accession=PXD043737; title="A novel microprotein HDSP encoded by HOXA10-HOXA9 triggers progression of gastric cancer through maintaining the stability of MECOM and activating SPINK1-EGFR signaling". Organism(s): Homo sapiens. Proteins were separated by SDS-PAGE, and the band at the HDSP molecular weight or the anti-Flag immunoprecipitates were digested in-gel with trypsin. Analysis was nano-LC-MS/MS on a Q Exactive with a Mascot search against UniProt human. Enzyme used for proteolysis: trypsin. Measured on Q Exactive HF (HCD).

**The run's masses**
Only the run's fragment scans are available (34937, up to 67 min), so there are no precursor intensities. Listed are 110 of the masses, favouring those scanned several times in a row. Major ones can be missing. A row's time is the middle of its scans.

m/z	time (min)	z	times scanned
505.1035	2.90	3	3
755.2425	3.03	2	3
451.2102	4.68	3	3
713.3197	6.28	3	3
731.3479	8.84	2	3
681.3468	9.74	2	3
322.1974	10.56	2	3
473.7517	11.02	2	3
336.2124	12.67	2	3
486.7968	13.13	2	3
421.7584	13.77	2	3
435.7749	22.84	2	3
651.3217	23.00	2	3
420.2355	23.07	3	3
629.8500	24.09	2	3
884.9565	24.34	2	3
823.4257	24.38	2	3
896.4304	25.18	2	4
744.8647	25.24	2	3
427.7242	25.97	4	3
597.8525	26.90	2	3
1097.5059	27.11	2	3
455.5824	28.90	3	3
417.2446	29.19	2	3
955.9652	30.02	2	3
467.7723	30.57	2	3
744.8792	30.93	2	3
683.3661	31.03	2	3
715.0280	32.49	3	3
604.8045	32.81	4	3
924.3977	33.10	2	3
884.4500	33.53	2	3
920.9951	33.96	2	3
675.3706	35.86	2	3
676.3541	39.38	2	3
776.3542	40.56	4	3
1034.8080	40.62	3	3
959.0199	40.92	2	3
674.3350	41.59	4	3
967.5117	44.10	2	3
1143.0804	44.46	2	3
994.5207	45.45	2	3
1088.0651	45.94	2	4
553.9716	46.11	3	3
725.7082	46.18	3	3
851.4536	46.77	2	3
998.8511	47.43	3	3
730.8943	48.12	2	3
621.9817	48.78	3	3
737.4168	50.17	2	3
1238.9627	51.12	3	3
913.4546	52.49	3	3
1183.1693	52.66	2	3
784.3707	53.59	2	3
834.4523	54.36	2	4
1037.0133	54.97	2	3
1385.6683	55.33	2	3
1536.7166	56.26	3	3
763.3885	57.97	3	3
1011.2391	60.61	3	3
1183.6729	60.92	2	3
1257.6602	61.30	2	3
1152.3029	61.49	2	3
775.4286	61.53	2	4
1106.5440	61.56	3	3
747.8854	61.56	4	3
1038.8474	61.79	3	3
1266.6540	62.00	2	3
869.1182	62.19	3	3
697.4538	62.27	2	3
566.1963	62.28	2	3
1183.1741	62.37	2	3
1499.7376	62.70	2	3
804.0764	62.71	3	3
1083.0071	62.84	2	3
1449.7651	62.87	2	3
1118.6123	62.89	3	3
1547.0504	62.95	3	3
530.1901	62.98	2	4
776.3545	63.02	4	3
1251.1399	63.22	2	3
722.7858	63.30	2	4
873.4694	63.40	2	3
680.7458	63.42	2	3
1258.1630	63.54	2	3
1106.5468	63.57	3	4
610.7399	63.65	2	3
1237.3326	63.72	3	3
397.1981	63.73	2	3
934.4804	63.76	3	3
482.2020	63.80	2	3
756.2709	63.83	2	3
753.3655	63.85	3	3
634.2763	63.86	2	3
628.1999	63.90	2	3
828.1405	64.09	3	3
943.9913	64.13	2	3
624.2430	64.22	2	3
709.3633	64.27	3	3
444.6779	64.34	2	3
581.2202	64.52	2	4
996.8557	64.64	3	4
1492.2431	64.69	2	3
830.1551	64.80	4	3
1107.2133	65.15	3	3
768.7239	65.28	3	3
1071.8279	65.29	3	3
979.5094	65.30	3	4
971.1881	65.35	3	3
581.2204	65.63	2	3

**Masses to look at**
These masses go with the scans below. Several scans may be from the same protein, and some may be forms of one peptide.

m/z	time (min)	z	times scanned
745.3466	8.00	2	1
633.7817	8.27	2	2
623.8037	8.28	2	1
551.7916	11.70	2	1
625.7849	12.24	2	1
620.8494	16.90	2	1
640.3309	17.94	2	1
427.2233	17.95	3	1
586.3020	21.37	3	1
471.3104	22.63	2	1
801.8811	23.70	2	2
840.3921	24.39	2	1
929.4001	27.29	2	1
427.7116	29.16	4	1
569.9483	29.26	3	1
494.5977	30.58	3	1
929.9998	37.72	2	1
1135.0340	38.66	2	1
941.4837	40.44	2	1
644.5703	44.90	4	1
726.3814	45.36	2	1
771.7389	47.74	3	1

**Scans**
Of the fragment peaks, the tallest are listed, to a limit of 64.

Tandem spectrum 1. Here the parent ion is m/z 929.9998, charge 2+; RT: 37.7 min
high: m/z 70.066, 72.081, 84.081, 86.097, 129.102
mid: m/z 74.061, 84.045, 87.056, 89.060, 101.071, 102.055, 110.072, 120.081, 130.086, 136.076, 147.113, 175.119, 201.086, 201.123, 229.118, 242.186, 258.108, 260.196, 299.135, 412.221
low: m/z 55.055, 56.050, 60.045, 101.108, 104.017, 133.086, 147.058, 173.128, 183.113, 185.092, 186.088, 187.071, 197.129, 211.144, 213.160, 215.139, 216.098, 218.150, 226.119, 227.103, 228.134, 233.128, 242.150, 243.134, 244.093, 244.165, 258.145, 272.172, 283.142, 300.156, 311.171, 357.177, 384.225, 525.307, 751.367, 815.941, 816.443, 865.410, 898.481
Peptide: DLKPSNLLINTTC[+71.0371]DLK
ID confidence: 0.75
Could also be: DLKPSNLLLNTTC[+71.0371]DLK, 0.10
Protein: Mitogen-activated protein kinase 3 (MAPK3, P27361) (or a close relative)
Fragment assignments (best match): y1-H2O = 129.102, L/I immonium = 86.097, P immonium = 70.066, K-NH3 immonium = 84.081, a2 = 201.123, y1 = 147.113, y2 = 260.196, T immonium = 74.061, int. PSN = 299.135, int. PSNL = 412.221, y1-NH3 = 130.086, b2 = 229.118, y2-H2O = 242.186, N immonium = 87.056, y7 = 865.410, S immonium = 60.045, y14(2+) M+1 = 816.443, y6 = 751.367, K immonium = 101.108, y14(2+) = 815.941

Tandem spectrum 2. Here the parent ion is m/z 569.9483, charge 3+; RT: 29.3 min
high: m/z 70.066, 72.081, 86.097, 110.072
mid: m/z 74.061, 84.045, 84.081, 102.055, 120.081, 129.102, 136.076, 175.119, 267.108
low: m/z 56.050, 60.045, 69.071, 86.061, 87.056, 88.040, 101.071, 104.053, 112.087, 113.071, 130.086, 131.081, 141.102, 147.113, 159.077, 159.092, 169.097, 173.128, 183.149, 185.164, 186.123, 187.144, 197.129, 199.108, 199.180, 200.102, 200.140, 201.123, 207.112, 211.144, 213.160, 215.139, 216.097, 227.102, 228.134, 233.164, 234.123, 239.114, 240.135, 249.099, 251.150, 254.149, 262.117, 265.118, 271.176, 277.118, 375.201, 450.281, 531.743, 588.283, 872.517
Peptide: GTINFLHADC[+71.0371]DKFR
ID confidence: 0.90
Could also be: none found
Protein: Endoplasmic reticulum resident protein 44 (ERP44, Q9BS26)
Fragment assignments: L/I immonium = 86.097, H immonium = 110.072, F immonium = 120.081, K-NH3 immonium = 84.081, T immonium = 74.061, y1 = 175.119, int. NF-CO = 234.123, int. IN = 228.134, y8(2+) = 531.743, int. TI-CO = 187.144, N immonium = 87.056, int. TI = 215.139, D immonium = 88.040, int. NF = 262.117, a2 = 131.081, b2 = 159.077, int. LH = 251.150, y9(2+) = 588.283, b3-H2O = 254.149, int. IN-CO = 200.140, int. INF = 375.201, y3 = 450.281, int. TI-H2O = 197.129, R-NH3 immonium = 112.087

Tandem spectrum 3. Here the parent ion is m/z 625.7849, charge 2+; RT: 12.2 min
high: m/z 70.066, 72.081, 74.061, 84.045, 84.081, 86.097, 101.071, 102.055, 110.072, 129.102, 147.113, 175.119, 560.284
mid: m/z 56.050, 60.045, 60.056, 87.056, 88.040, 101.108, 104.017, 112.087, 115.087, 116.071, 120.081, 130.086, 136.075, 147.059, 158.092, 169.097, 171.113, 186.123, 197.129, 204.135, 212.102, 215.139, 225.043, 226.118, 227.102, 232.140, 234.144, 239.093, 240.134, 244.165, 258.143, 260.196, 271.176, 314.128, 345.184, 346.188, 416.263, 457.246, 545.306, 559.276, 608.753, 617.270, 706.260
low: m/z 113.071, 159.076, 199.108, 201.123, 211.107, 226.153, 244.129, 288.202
Peptide: C[+71.0371]REMDEQIR
ID confidence: 0.98
Could also be: none found
Protein: Isoform 2 of Tropomyosin alpha-3 chain (TPM3, P06753-2) (or a close relative)
Fragment assignments: L/I immonium = 86.097, y1 = 175.119, E-H2O immonium = 84.045, Q immonium = 101.071, E immonium = 102.055, y4 = 545.306, b5 = 706.260, R-NH3 immonium = 112.087, y1-NH3 = 158.092, b2-NH3 = 314.128, y2-NH3 = 271.176, y3 = 416.263, D immonium = 88.040, a1 = 147.059, prec-NH3(2+) = 617.270, y2 = 288.202

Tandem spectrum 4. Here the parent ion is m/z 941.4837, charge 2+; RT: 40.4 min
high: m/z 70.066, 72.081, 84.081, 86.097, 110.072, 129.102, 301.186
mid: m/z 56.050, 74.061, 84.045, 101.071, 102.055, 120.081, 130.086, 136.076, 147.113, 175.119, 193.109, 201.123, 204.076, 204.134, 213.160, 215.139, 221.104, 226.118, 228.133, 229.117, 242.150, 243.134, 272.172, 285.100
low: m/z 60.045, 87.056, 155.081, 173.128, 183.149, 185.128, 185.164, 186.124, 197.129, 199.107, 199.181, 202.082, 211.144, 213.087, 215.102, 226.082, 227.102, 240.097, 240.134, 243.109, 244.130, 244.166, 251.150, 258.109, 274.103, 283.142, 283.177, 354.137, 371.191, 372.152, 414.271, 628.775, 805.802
Peptide: HM[+15.9949]YVFGDFKDVLIPGK
ID confidence: 0.90
Could also be: none found
Protein: Endoplasmic reticulum resident protein 44 (ERP44, Q9BS26)
Fragment assignments: L/I immonium = 86.097, y3 = 301.186, P immonium = 70.066, V immonium = 72.081, K-NH3 immonium = 84.081, H immonium = 110.072, y1-H2O = 129.102, F immonium = 120.081, y2 = 204.134, y1 = 147.113, Y immonium = 136.076, b2 = 285.100, b2-CH4SO = 221.104, y1-NH3 = 130.086, int. VL = 213.160, y3-H2O = 283.177, int. VL-CO = 185.164, b10(2+) = 628.775, y2-H2O = 186.124, int. IP = 211.144, y4 = 414.271, int. KD = 244.130, int. PG = 155.081, int. IP-CO = 183.149, int. DV = 215.102

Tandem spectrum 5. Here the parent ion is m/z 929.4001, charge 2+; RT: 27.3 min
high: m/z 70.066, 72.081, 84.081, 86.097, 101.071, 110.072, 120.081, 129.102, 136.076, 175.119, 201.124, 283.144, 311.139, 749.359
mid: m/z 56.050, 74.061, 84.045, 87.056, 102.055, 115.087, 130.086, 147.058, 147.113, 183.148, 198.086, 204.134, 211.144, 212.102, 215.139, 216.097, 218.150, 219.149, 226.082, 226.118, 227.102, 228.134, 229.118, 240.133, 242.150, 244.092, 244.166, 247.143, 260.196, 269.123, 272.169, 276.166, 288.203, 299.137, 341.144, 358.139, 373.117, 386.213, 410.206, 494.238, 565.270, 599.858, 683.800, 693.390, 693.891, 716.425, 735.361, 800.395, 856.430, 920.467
Peptide: YFVQGM[+15.9949]GYM[+15.9949]PSASMTR
ID confidence: 0.90
Could also be: none found
Protein: Protein NDRG1 (NDRG1, Q92597)
Fragment assignments: P immonium = 70.066, V immonium = 72.081, a2 = 283.144, b2 = 311.139, Y immonium = 136.076, y1 = 175.119, F immonium = 120.081, Q immonium = 101.071, y7 = 749.359, int. VQ = 228.134, Q-NH3 immonium = 84.045, T immonium = 74.061, y4 = 494.238, y5 = 565.270, b3 = 410.206, int. FV-CO = 219.149, y2 = 276.166, int. FV = 247.143

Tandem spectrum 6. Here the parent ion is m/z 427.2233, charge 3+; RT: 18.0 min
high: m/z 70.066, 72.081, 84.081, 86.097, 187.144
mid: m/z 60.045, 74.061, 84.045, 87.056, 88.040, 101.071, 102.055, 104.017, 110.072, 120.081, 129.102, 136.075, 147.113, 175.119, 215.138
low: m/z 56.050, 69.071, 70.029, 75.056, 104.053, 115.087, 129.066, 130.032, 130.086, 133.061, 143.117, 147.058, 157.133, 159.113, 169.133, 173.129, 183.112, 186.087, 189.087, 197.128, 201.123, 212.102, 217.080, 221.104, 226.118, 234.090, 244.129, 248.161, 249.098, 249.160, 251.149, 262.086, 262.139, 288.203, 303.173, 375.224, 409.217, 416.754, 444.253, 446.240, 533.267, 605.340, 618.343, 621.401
Peptide: TIC[+71.0371]SSVDKLDK
ID confidence: 0.99
Could also be: none found
Protein: Histidine--tRNA ligase, cytoplasmic (HARS1, P12081)
Fragment assignments: L/I immonium = 86.097, V immonium = 72.081, a2 = 187.144, K-NH3 immonium = 84.081, y1(2+) = 74.061, y1-H2O = 129.102, D immonium = 88.040, y1 = 147.113, S immonium = 60.045, b2 = 215.138, y1-NH3 = 130.086, y2-H2O = 244.129, y2 = 262.139, int. C[+71.0371]S-CO = 234.090, b2-H2O = 197.128, y9(2+) = 533.267, int. C[+71.0371]S = 262.086, y5 = 618.343, y8(2+) = 446.240, y3 = 375.224

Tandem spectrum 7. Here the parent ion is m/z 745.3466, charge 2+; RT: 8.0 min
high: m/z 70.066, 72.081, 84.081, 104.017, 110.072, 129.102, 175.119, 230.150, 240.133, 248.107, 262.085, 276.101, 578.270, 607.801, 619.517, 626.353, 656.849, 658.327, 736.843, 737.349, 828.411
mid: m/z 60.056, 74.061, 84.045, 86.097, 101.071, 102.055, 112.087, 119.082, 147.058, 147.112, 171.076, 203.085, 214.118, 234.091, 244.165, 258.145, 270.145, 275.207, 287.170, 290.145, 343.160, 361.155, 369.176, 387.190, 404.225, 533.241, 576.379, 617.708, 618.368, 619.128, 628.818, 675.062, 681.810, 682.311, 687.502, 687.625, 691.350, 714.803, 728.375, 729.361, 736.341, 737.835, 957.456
Peptide: C[+71.0371]TKEEHLC[+71.0371]TQR
ID confidence: 0.99
Could also be: none found
Protein: Isoform 2 of Tropomyosin alpha-3 chain (TPM3, P06753-2)
Fragment assignments: K-NH3 immonium = 84.081, y1 = 175.119, a2 = 248.107, y9(2+) = 607.801, y10(2+) = 658.327, y4 = 578.270, prec-H2O(2+) M+2 = 737.349, b2 = 276.101, H immonium = 110.072, prec-H2O(2+) M+1 = 736.843, y6 = 828.411, L/I immonium = 86.097, y5 = 691.350, prec-H2O(2+) = 736.341, E immonium = 102.055, T immonium = 74.061, y7 = 957.456, E-H2O immonium = 84.045, int. KEE-H2O = 369.176, y3 = 404.225, R-NH3 immonium = 112.087, Q immonium = 101.071, a1 = 147.058, int. KEE = 387.190, b4 = 533.241

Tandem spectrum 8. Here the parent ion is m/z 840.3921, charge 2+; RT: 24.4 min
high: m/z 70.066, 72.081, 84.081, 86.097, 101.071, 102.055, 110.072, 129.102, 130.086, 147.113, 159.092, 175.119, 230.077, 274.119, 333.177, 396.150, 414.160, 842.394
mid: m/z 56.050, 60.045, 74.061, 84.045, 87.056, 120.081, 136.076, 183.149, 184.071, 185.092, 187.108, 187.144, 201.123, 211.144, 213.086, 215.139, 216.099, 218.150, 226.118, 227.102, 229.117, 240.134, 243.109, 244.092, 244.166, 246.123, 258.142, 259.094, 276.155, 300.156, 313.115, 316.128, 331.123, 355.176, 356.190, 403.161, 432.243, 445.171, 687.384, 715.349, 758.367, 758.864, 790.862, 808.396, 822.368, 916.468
Peptide: VSWEEVKNEM[+15.9949]VGEK
ID confidence: 0.99
Could also be: none found
Protein: Histidine--tRNA ligase, cytoplasmic (HARS1, P12081)
Fragment assignments: V immonium = 72.081, K-NH3 immonium = 84.081, y1-H2O = 129.102, W immonium = 159.092, y3 = 333.177, y1 = 147.113, E immonium = 102.055, y1-NH3 = 130.086, E-H2O immonium = 84.045, b3-H2O = 355.176, b2 = 187.108, prec-CH4SO(2+) = 808.396, y4 = 432.243, y2-H2O = 258.142, int. SWE = 403.161, y2 = 276.155, y13-CH4SO(2+) = 758.864, N immonium = 87.056, int. WEE = 445.171, y7-CH4SO = 758.367, y7 = 822.368, y13(2+) = 790.862, S immonium = 60.045

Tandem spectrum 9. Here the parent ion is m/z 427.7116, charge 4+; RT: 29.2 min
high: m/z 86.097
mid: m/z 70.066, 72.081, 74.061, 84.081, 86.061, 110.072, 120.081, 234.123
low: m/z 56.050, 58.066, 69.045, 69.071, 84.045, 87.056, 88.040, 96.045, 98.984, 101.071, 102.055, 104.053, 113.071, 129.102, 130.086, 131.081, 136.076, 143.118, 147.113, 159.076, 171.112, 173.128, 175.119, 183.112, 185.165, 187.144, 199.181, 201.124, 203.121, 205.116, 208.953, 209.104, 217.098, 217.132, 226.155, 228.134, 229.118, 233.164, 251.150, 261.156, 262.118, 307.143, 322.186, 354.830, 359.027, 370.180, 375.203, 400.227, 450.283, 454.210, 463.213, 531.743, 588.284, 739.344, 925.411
Same neutral mass as scan 2, in a different charge state and at about the same time. Shared peaks include that scan's b2, y1, y3, y8(2+) and y9(2+).
Peptide: GTINFLHADC[+71.0371]DKFR
ID confidence: 0.99
Could also be: none found
Protein: Endoplasmic reticulum resident protein 44 (ERP44, Q9BS26)
Fragment assignments: L/I immonium = 86.097, H immonium = 110.072, F immonium = 120.081, T immonium = 74.061, K-NH3 immonium = 84.081, int. NF-CO = 234.123, y8(2+) = 531.743, y1 = 175.119, a2 = 131.081, D immonium = 88.040, y2 = 322.186, int. NF = 262.118, N immonium = 87.056, b2 = 159.076, int. LH = 251.150, int. HA = 209.104, y3 = 450.283, y8(3+) = 354.830, int. IN = 228.134, y5(2+) = 370.180, y7 = 925.411, y9(2+) = 588.284, y7(2+) = 463.213, y7-H2O(2+) = 454.210, int. INF = 375.203, y3-NH3(2+) = 217.132

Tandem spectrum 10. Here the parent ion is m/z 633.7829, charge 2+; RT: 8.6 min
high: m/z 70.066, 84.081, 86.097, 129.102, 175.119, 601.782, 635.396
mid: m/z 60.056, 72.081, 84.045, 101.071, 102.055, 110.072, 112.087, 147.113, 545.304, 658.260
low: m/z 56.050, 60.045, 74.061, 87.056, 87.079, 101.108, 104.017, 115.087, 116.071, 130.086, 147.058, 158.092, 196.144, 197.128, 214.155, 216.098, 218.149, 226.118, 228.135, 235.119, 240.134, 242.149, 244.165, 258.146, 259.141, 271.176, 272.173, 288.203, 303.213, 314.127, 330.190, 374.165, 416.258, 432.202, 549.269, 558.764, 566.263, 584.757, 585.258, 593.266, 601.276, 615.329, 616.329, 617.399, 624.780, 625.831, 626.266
Against scan 3, this peptide measures about 16.00 Da heavier. The peaks in common include scan 3's y1, y2, y3 and y4.
Peptide: C[+71.0371]REM[+15.9949]DEQIR
ID confidence: 0.98
Could also be: none found
Protein: Isoform 2 of Tropomyosin alpha-3 chain (TPM3, P06753-2) (or a close relative)
Fragment assignments: prec-CH4SO(2+) = 601.782, y1 = 175.119, L/I immonium = 86.097, Q immonium = 101.071, E immonium = 102.055, y4 = 545.304, E-H2O immonium = 84.045, R-NH3 immonium = 112.087, b5-CH4SO = 658.260, b2-NH3 = 314.127, y1-NH3 = 158.092, y2 = 288.203, a3 = 432.202, y2-NH3 = 271.176, y3 = 416.258, prec-H2O(2+) = 624.780, a1 = 147.058

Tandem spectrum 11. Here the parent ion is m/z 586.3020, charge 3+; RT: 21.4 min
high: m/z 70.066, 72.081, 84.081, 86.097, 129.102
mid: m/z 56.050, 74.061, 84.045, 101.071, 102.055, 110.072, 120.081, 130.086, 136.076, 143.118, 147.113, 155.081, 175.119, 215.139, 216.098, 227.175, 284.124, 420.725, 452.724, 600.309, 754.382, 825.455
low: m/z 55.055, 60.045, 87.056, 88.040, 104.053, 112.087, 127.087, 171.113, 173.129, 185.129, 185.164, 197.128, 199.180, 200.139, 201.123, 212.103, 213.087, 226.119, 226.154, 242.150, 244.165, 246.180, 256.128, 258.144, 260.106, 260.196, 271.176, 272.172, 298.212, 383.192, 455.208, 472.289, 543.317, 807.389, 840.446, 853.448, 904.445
Peptide: RTEGVGPGVPGEVEM[+15.9949]VK
ID confidence: 0.90
Could also be: none found
Protein: Mitogen-activated protein kinase 3 (MAPK3, P27361)
Fragment assignments: P immonium = 70.066, V immonium = 72.081, K-NH3 immonium = 84.081, y1-H2O = 129.102, y8(2+) = 452.724, E-H2O immonium = 84.045, y1(2+) = 74.061, y1 = 147.113, b6 = 600.309, b8 = 754.382, E immonium = 102.055, int. GP = 155.081, a9 = 825.455, y8-CH4SO(2+) = 420.725, y1-NH3 = 130.086, int. PGE = 284.124, int. GPG = 212.103, int. VP = 197.128, b9 = 853.448, M immonium = 104.053, y7 = 807.389, int. GP-CO = 127.087, y8-CH4SO = 840.446, y2 = 246.180, y8 = 904.445, int. VPGE = 383.192, R-NH3 immonium = 112.087

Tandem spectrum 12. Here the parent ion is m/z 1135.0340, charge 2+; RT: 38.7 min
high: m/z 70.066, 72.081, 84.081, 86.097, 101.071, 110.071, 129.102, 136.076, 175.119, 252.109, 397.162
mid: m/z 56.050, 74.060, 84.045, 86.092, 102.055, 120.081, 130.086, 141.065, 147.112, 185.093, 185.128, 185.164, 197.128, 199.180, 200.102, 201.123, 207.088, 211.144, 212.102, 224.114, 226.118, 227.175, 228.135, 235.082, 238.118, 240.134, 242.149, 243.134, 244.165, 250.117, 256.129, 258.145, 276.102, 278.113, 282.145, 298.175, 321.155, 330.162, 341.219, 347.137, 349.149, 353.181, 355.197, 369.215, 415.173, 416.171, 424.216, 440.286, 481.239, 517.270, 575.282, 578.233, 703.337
Peptide: HNYYESFSLSPAAVADNVER
ID confidence: 0.90
Could also be: none found
Protein: Bifunctional arginine demethylase and lysyl-hydroxylase JMJD6 (JMJD6, Q6NYC1)
Fragment assignments: H immonium = 110.071, b2 = 252.109, L/I immonium = 86.097, P immonium = 70.066, y1 = 175.119, V immonium = 72.081, Y immonium = 136.076, b3-H2O = 397.162, b3 = 415.173, E-H2O immonium = 84.045, F immonium = 120.081, b2-NH3 = 235.082, int. NY = 278.113, int. AAV = 242.149, int. SPA = 256.129, int. SPA-H2O = 238.118, int. NY-CO = 250.117, a2 = 224.114, y4 = 517.270, E immonium = 102.055, int. SL = 201.123, int. SP = 185.093, int. PAA = 240.134, y6 = 703.337, int. LSPA = 369.215, int. LSP = 298.175, b4 = 578.233

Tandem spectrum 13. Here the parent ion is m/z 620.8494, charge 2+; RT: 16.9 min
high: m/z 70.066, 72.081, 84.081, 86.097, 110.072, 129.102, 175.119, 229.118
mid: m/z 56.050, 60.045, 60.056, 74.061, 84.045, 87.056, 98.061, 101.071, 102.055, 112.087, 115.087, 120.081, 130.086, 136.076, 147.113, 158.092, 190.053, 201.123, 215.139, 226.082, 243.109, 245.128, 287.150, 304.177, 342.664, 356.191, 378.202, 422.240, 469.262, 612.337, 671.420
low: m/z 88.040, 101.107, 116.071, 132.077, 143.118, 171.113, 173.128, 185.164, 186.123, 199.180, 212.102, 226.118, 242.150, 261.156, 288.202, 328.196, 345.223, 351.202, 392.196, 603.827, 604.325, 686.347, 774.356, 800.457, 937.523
Peptide: FRHENVIGIR
ID confidence: 0.99
Could also be: none found
Protein: Mitogen-activated protein kinase 3 (MAPK3, P27361)
Fragment assignments: L/I immonium = 86.097, V immonium = 72.081, y1 = 175.119, H immonium = 110.072, b2-NH3 = 287.150, F immonium = 120.081, prec-NH3(2+) = 612.337, E-H2O immonium = 84.045, E immonium = 102.055, b2 = 304.177, N immonium = 87.056, R-NH3 immonium = 112.087, y8(2+) = 469.262, b5(2+) = 342.664, y1-NH3 = 158.092, y6 = 671.420, y3-NH3 = 328.196, int. IG-CO = 143.118, y8 = 937.523, b6(2+) = 392.196, y7 = 800.457, y3 = 345.223, int. IG = 171.113, y2 = 288.202

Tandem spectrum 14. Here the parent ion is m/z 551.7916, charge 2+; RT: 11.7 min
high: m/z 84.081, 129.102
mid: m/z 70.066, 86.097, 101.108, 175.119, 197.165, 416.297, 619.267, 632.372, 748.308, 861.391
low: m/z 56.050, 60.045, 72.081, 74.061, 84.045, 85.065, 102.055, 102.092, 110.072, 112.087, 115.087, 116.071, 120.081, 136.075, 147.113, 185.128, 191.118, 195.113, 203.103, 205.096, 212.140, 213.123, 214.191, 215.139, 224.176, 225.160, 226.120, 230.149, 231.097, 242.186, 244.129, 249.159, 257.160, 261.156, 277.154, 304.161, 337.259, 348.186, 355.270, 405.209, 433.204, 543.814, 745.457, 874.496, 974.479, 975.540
Peptide: KLLEGEEER
ID confidence: 0.99
Could also be: none found
Protein: Prelamin-A/C (LMNA, P02545) (or a close relative)
Fragment assignments: K-NH3 immonium = 84.081, L/I immonium = 86.097, y1 = 175.119, y7 = 861.391, a1 = 101.108, y5 = 619.267, y6 = 748.308, y2 = 304.161, y8 = 974.479, b2-H2O = 224.176, b2 = 242.186, b2-NH3 = 225.160, E-H2O immonium = 84.045, b3-H2O = 337.259, E immonium = 102.055, a2 = 214.191, b3 = 355.270, y3 = 433.204, R-NH3 immonium = 112.087
Likely also present: KTEITDKLR, 2+, precursor 552.32. Ions: b2 = 230.149, y3 = 416.297, y5 = 632.372, y6 = 745.457, y7 = 874.496, y8 = 975.540

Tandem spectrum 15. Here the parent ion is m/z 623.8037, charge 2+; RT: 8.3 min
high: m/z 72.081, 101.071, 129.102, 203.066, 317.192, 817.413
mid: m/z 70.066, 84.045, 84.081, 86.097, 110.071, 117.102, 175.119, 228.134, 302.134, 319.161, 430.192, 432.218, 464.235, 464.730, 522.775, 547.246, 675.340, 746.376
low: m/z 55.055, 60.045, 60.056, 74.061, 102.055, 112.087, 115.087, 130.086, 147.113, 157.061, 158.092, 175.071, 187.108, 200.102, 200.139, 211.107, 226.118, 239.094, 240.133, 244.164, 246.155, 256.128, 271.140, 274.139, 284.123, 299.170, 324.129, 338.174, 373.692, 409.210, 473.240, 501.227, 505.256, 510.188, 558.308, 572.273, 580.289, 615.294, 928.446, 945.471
Peptide: LNASDADEGINK
ID confidence: 0.90
Could also be: none found
Protein: Protocadherin alpha-5 (PCDHA5, Q9Y5H7)
Fragment assignments: y1-H2O = 129.102, b2 = 228.134, K-NH3 immonium = 84.081, y7 = 746.376, y6 = 675.340, E-H2O immonium = 84.045, L/I immonium = 86.097, a5 = 473.240, y1 = 147.113, b3 = 299.170, b5 = 501.227, a2 = 200.139, prec-NH3(2+) = 615.294, E immonium = 102.055, S immonium = 60.045, b2-NH3 = 211.107, y7(2+) = 373.692, b6 = 572.273, y1-NH3 = 130.086, y6(2+) = 338.174

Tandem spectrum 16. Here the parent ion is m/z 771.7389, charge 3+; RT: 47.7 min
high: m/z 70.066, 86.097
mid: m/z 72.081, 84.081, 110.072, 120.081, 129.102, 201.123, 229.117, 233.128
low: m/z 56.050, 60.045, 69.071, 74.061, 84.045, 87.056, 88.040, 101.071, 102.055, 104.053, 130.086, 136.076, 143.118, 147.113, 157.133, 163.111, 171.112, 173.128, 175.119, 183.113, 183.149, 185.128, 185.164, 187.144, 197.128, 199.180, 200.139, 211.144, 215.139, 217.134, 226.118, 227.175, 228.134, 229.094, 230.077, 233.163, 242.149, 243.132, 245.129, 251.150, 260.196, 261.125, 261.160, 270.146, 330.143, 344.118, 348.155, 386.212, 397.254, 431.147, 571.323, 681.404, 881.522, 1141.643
Peptide: LDLSNNDISSLPYSLGNLHLK
ID confidence: 0.90
Could also be: none found
Protein: Leucine-rich repeat-containing protein 40 (LRRC40, Q9H9A6)
Fragment assignments: L/I immonium = 86.097, P immonium = 70.066, int. PY-CO = 233.128, b2 = 229.117, H immonium = 110.072, K-NH3 immonium = 84.081, a2 = 201.123, y1-H2O = 129.102, Y immonium = 136.076, S immonium = 60.045, y1(2+) = 74.061, int. PY = 261.125, y1 = 147.113, y10(2+) = 571.323, int. NL = 228.134, N immonium = 87.056, int. LH = 251.150, y6 = 681.404, y8 = 881.522, y2 = 260.196, y3 = 397.254, int. PYS-H2O = 330.143, int. PYS = 348.155, y1-NH3 = 130.086, int. NND = 344.118, D immonium = 88.040, int. LP-CO = 183.149, int. LG-CO = 143.118, int. ND = 230.077, int. LG = 171.112, int. NL-CO = 200.139, y10 = 1141.643, int. NN = 229.094, int. LP = 211.144

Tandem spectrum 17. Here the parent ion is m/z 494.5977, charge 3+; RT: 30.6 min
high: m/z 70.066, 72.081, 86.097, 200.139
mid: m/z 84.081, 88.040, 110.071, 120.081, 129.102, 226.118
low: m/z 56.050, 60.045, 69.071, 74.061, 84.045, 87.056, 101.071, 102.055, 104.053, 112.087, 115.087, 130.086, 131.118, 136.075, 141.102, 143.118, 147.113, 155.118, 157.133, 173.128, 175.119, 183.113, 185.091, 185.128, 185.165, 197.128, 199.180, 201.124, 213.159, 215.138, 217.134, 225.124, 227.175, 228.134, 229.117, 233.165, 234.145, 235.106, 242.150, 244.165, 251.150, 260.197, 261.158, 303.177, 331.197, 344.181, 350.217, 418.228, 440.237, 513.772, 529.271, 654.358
Peptide: NILDFPQHVSPSK
ID confidence: 0.99
Could also be: none found
Protein: Thimet oligopeptidase (THOP1, P52888)
Fragment assignments: L/I immonium = 86.097, P immonium = 70.066, V immonium = 72.081, a2 = 200.139, F immonium = 120.081, K-NH3 immonium = 84.081, H immonium = 110.071, y1-H2O = 129.102, D immonium = 88.040, int. PQ = 226.118, y1 = 147.113, int. LD = 229.117, b2 = 228.134, y8(2+) = 440.237, Q-NH3 immonium = 84.045, int. LD-CO = 201.124, y1-NH3 = 130.086, a1 = 87.056, Q immonium = 101.071, int. IL-CO = 199.180, y1(2+) = 74.061, y3 = 331.197, y4 = 418.228, S immonium = 60.045, y6 = 654.358, y2 = 234.145, y9(2+) = 513.772, int. IL = 227.175, int. SP = 185.091

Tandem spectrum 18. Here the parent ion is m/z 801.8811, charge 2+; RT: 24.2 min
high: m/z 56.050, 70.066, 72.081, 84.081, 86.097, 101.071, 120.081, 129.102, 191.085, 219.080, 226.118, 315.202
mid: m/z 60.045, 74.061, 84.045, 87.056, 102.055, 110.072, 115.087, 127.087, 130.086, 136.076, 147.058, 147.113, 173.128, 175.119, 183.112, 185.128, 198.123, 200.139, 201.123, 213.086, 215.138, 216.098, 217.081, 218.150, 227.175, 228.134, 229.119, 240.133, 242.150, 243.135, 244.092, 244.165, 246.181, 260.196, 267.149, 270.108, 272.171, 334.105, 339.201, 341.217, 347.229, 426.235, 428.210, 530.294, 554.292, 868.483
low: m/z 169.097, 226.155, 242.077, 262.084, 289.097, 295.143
Peptide: M[+15.9949]ADC[+71.0371]GGLPQISQPAK
ID confidence: 0.99
Could also be: none found
Protein: Protein NDRG1 (NDRG1, Q92597)
Fragment assignments: L/I immonium = 86.097, P immonium = 70.066, K-NH3 immonium = 84.081, y1-H2O = 129.102, b2 = 219.080, y3 = 315.202, Q immonium = 101.071, a2 = 191.085, y1 = 147.113, Q-NH3 immonium = 84.045, y2-NH3 = 201.123, b3 = 334.105, int. LPQ = 339.201, y8 = 868.483, int. GGL = 228.134, y1-NH3 = 130.086, b3-CH4SO = 270.108, y5 = 530.294, y2 = 218.150, S immonium = 60.045, y4-NH3 = 426.235, y2-H2O = 200.139, int. PQISQ = 554.292, int. C[+71.0371]GG = 289.097

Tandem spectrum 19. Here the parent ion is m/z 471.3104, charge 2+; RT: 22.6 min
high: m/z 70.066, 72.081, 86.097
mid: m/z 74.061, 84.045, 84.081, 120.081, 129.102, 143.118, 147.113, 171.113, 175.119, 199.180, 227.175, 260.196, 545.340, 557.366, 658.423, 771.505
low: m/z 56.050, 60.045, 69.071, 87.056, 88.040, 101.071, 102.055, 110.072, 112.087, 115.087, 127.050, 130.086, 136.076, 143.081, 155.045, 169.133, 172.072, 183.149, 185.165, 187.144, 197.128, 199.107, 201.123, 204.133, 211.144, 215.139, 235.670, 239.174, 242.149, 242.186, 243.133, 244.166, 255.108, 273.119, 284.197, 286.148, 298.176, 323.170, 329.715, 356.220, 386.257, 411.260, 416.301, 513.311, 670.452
Peptide: AVILELKR
ID confidence: 0.90
Could also be: none found
Protein: Thimet oligopeptidase (THOP1, P52888)
Fragment assignments: L/I immonium = 86.097, V immonium = 72.081, a2 = 143.118, K-NH3 immonium = 84.081, y5 = 658.423, y1 = 175.119, b2 = 171.113, int. IL-CO = 199.180, E-H2O immonium = 84.045, y6 = 771.505, y4 = 545.340, int. IL = 227.175, E immonium = 102.055, y5(2+) = 329.715, y3 = 416.301, b3 = 284.197, y6(2+) = 386.257, int. LE-CO = 215.139, int. LE = 243.133, int. LK = 242.186, R-NH3 immonium = 112.087, int. ILE = 356.220

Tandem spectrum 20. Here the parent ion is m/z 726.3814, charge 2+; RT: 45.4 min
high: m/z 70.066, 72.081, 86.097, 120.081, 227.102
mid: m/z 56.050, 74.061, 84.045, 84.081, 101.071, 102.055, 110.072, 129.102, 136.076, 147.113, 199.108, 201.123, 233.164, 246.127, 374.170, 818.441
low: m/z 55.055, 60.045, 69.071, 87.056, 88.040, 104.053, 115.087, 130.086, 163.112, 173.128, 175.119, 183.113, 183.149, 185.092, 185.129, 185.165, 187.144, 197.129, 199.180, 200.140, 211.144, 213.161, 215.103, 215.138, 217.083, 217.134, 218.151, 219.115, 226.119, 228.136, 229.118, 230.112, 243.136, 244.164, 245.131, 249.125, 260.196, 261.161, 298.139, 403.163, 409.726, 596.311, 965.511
Peptide: FLPEFPSC[+71.0371]SLLK
ID confidence: 0.90
Could also be: none found
Protein: Leucine-rich repeat-containing protein 40 (LRRC40, Q9H9A6)
Fragment assignments: L/I immonium = 86.097, P immonium = 70.066, int. PE = 227.102, F immonium = 120.081, K-NH3 immonium = 84.081, a2 = 233.164, int. PE-CO = 199.108, y1-H2O = 129.102, E-H2O immonium = 84.045, E immonium = 102.055, int. PEF = 374.170, y7 = 818.441, y1 = 147.113, int. SL = 201.123, y1-NH3 = 130.086, int. SL-CO = 173.128, S immonium = 60.045, b2 = 261.161, y7(2+) = 409.726, y8 = 965.511, int. LP = 211.144, y2 = 260.196, int. LP-CO = 183.149, int. PS = 185.092, y10(2+) = 596.311, int. SL-H2O = 183.113

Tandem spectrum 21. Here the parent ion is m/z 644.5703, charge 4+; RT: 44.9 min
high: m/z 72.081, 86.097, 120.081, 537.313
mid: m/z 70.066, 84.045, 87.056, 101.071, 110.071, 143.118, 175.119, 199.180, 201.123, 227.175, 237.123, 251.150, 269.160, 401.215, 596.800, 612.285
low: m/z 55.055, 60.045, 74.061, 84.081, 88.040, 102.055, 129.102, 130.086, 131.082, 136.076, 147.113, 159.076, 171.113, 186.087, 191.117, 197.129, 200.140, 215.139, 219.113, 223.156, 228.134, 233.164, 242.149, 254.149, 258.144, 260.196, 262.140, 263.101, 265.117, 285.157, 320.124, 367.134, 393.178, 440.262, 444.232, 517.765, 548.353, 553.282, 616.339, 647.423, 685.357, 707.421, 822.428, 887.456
Peptide: VANILHDDC[+71.0371]AFLSAFGDVSKPER
ID confidence: 0.90
Could also be: none found
Protein: Endoplasmic reticulum resident protein 44 (ERP44, Q9BS26)
Fragment assignments: L/I immonium = 86.097, V immonium = 72.081, F immonium = 120.081, P immonium = 70.066, int. IL = 227.175, int. IL-CO = 199.180, H immonium = 110.071, N immonium = 87.056, E-H2O immonium = 84.045, int. LS = 201.123, a2 = 143.118, y11(2+) = 596.800, y1 = 175.119, y3 = 401.215, int. LH = 251.150, E immonium = 102.055, K-NH3 immonium = 84.081, y5 = 616.339, b2 = 171.113, int. FGD = 320.124, int. LH-CO = 223.156, int. AN = 186.087, y8 = 887.456, int. AF-CO = 191.117, y9(2+) = 517.765, y8(2+) = 444.232, b3 = 285.157, D immonium = 88.040, y10(2+) = 553.282, int. AF = 219.113, S immonium = 60.045, int. NI = 228.134, int. NI-CO = 200.140, int. SA-CO = 131.082, int. SA = 159.076
Likely also present: DNHLLGTFDLTGIPPAPR, 3+, precursor 645.34. Ions: b3 = 367.134, y4 = 440.262, y5 = 537.313, y7 = 707.421

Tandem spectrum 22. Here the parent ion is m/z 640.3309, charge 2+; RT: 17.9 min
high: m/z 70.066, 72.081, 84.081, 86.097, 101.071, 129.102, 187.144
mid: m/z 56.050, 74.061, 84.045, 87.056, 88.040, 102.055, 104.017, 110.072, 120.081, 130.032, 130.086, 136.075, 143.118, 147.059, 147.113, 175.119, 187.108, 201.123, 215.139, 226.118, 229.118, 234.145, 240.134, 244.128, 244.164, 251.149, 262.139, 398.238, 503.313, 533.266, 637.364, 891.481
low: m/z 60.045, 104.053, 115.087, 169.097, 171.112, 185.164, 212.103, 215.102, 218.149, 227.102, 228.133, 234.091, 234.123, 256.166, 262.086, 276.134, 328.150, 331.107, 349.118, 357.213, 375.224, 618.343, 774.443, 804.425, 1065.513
The same neutral mass as scan 6, in a different charge state and at about the same time. Recurring here: scan 6's b2, y1, y2, y3, y5 and y9(2+).
Peptide: TIC[+71.0371]SSVDKLDK
ID confidence: 0.99
Could also be: none found
Protein: Histidine--tRNA ligase, cytoplasmic (HARS1, P12081)
Fragment assignments: a2 = 187.144, L/I immonium = 86.097, V immonium = 72.081, K-NH3 immonium = 84.081, y1-H2O = 129.102, b2 = 215.139, y1 = 147.113, int. LD-CO = 201.123, a1 = 74.061, int. LD = 229.118, int. SV = 187.108, y1-NH3 = 130.086, y2-H2O = 244.128, y2 = 262.139, y8 = 891.481, y9(2+) = 533.266, D immonium = 88.040, y4 = 503.313, y5 = 618.343, y3 = 375.224, S immonium = 60.045, int. C[+71.0371]S-CO = 234.091, int. C[+71.0371]S = 262.086, y3-H2O = 357.213, y9 = 1065.513, int. VD = 215.102, int. C[+71.0371]SS-H2O = 331.107, int. SV-H2O = 169.097, int. C[+71.0371]SS = 349.118

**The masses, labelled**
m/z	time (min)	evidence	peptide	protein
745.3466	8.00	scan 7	C[+71.0371]TKEEHLC[+71.0371]TQR	TPM3
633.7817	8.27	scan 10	C[+71.0371]REM[+15.9949]DEQIR	TPM3 (or a close relative)
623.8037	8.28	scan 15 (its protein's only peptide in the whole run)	LNASDADEGINK	PCDHA5 (rests on one peptide)
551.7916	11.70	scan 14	KLLEGEEER	LMNA (or a close relative)
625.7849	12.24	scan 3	C[+71.0371]REMDEQIR	TPM3 (or a close relative)
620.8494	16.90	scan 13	FRHENVIGIR	MAPK3
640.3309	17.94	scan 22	TIC[+71.0371]SSVDKLDK	HARS1
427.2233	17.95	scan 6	TIC[+71.0371]SSVDKLDK	HARS1
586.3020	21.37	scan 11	RTEGVGPGVPGEVEM[+15.9949]VK	MAPK3
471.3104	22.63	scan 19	AVILELKR	THOP1
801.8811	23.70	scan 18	M[+15.9949]ADC[+71.0371]GGLPQISQPAK	NDRG1
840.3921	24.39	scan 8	VSWEEVKNEM[+15.9949]VGEK	HARS1
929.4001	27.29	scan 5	YFVQGM[+15.9949]GYM[+15.9949]PSASMTR	NDRG1
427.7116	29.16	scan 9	GTINFLHADC[+71.0371]DKFR	ERP44
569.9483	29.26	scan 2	GTINFLHADC[+71.0371]DKFR	ERP44
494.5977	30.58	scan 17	NILDFPQHVSPSK	THOP1
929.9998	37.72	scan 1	DLKPSNLLINTTC[+71.0371]DLK (I or L uncertain)	MAPK3 (or a close relative)
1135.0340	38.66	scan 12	HNYYESFSLSPAAVADNVER	JMJD6
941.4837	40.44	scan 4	HM[+15.9949]YVFGDFKDVLIPGK	ERP44
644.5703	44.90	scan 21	VANILHDDC[+71.0371]AFLSAFGDVSKPER	ERP44
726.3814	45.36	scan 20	FLPEFPSC[+71.0371]SLLK	LRRC40
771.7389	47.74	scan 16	LDLSNNDISSLPYSLGNLHLK	LRRC40

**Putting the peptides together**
- Scans 1, 11 and 13: 3 peptides of Mitogen-activated protein kinase 3 (MAPK3, P27361). These scans cover residues 16-32, 95-104 and 166-181 of its 379 residues. 1 of the peptides could also come from a close relative.
- Scans 2, 4, 9 and 21: 3 peptides of Endoplasmic reticulum resident protein 44 (ERP44, Q9BS26). These scans cover residues 181-203, 292-305 and 328-343 of its 406 residues.
- Scans 3, 7 and 10: 2 peptides of Isoform 2 of Tropomyosin alpha-3 chain (TPM3, P06753-2). These scans cover residues 154-162 and 226-236 of its 248 residues. 1 of the peptides could also come from a close relative.
- Scans 5 and 18: 2 peptides of Protein NDRG1 (NDRG1, Q92597). These scans cover residues 286-300 and 307-322 of its 394 residues.
- Scans 6, 8 and 22: 2 peptides of Histidine--tRNA ligase, cytoplasmic (HARS1, P12081). These scans cover residues 233-257 of its 509 residues.
- Scans 16 and 20: 2 peptides of Leucine-rich repeat-containing protein 40 (LRRC40, Q9H9A6). These scans cover residues 257-268 and 317-337 of its 602 residues.
- Scans 17 and 19: 2 peptides of Thimet oligopeptidase (THOP1, P52888). These scans cover residues 80-92 and 311-318 of its 689 residues.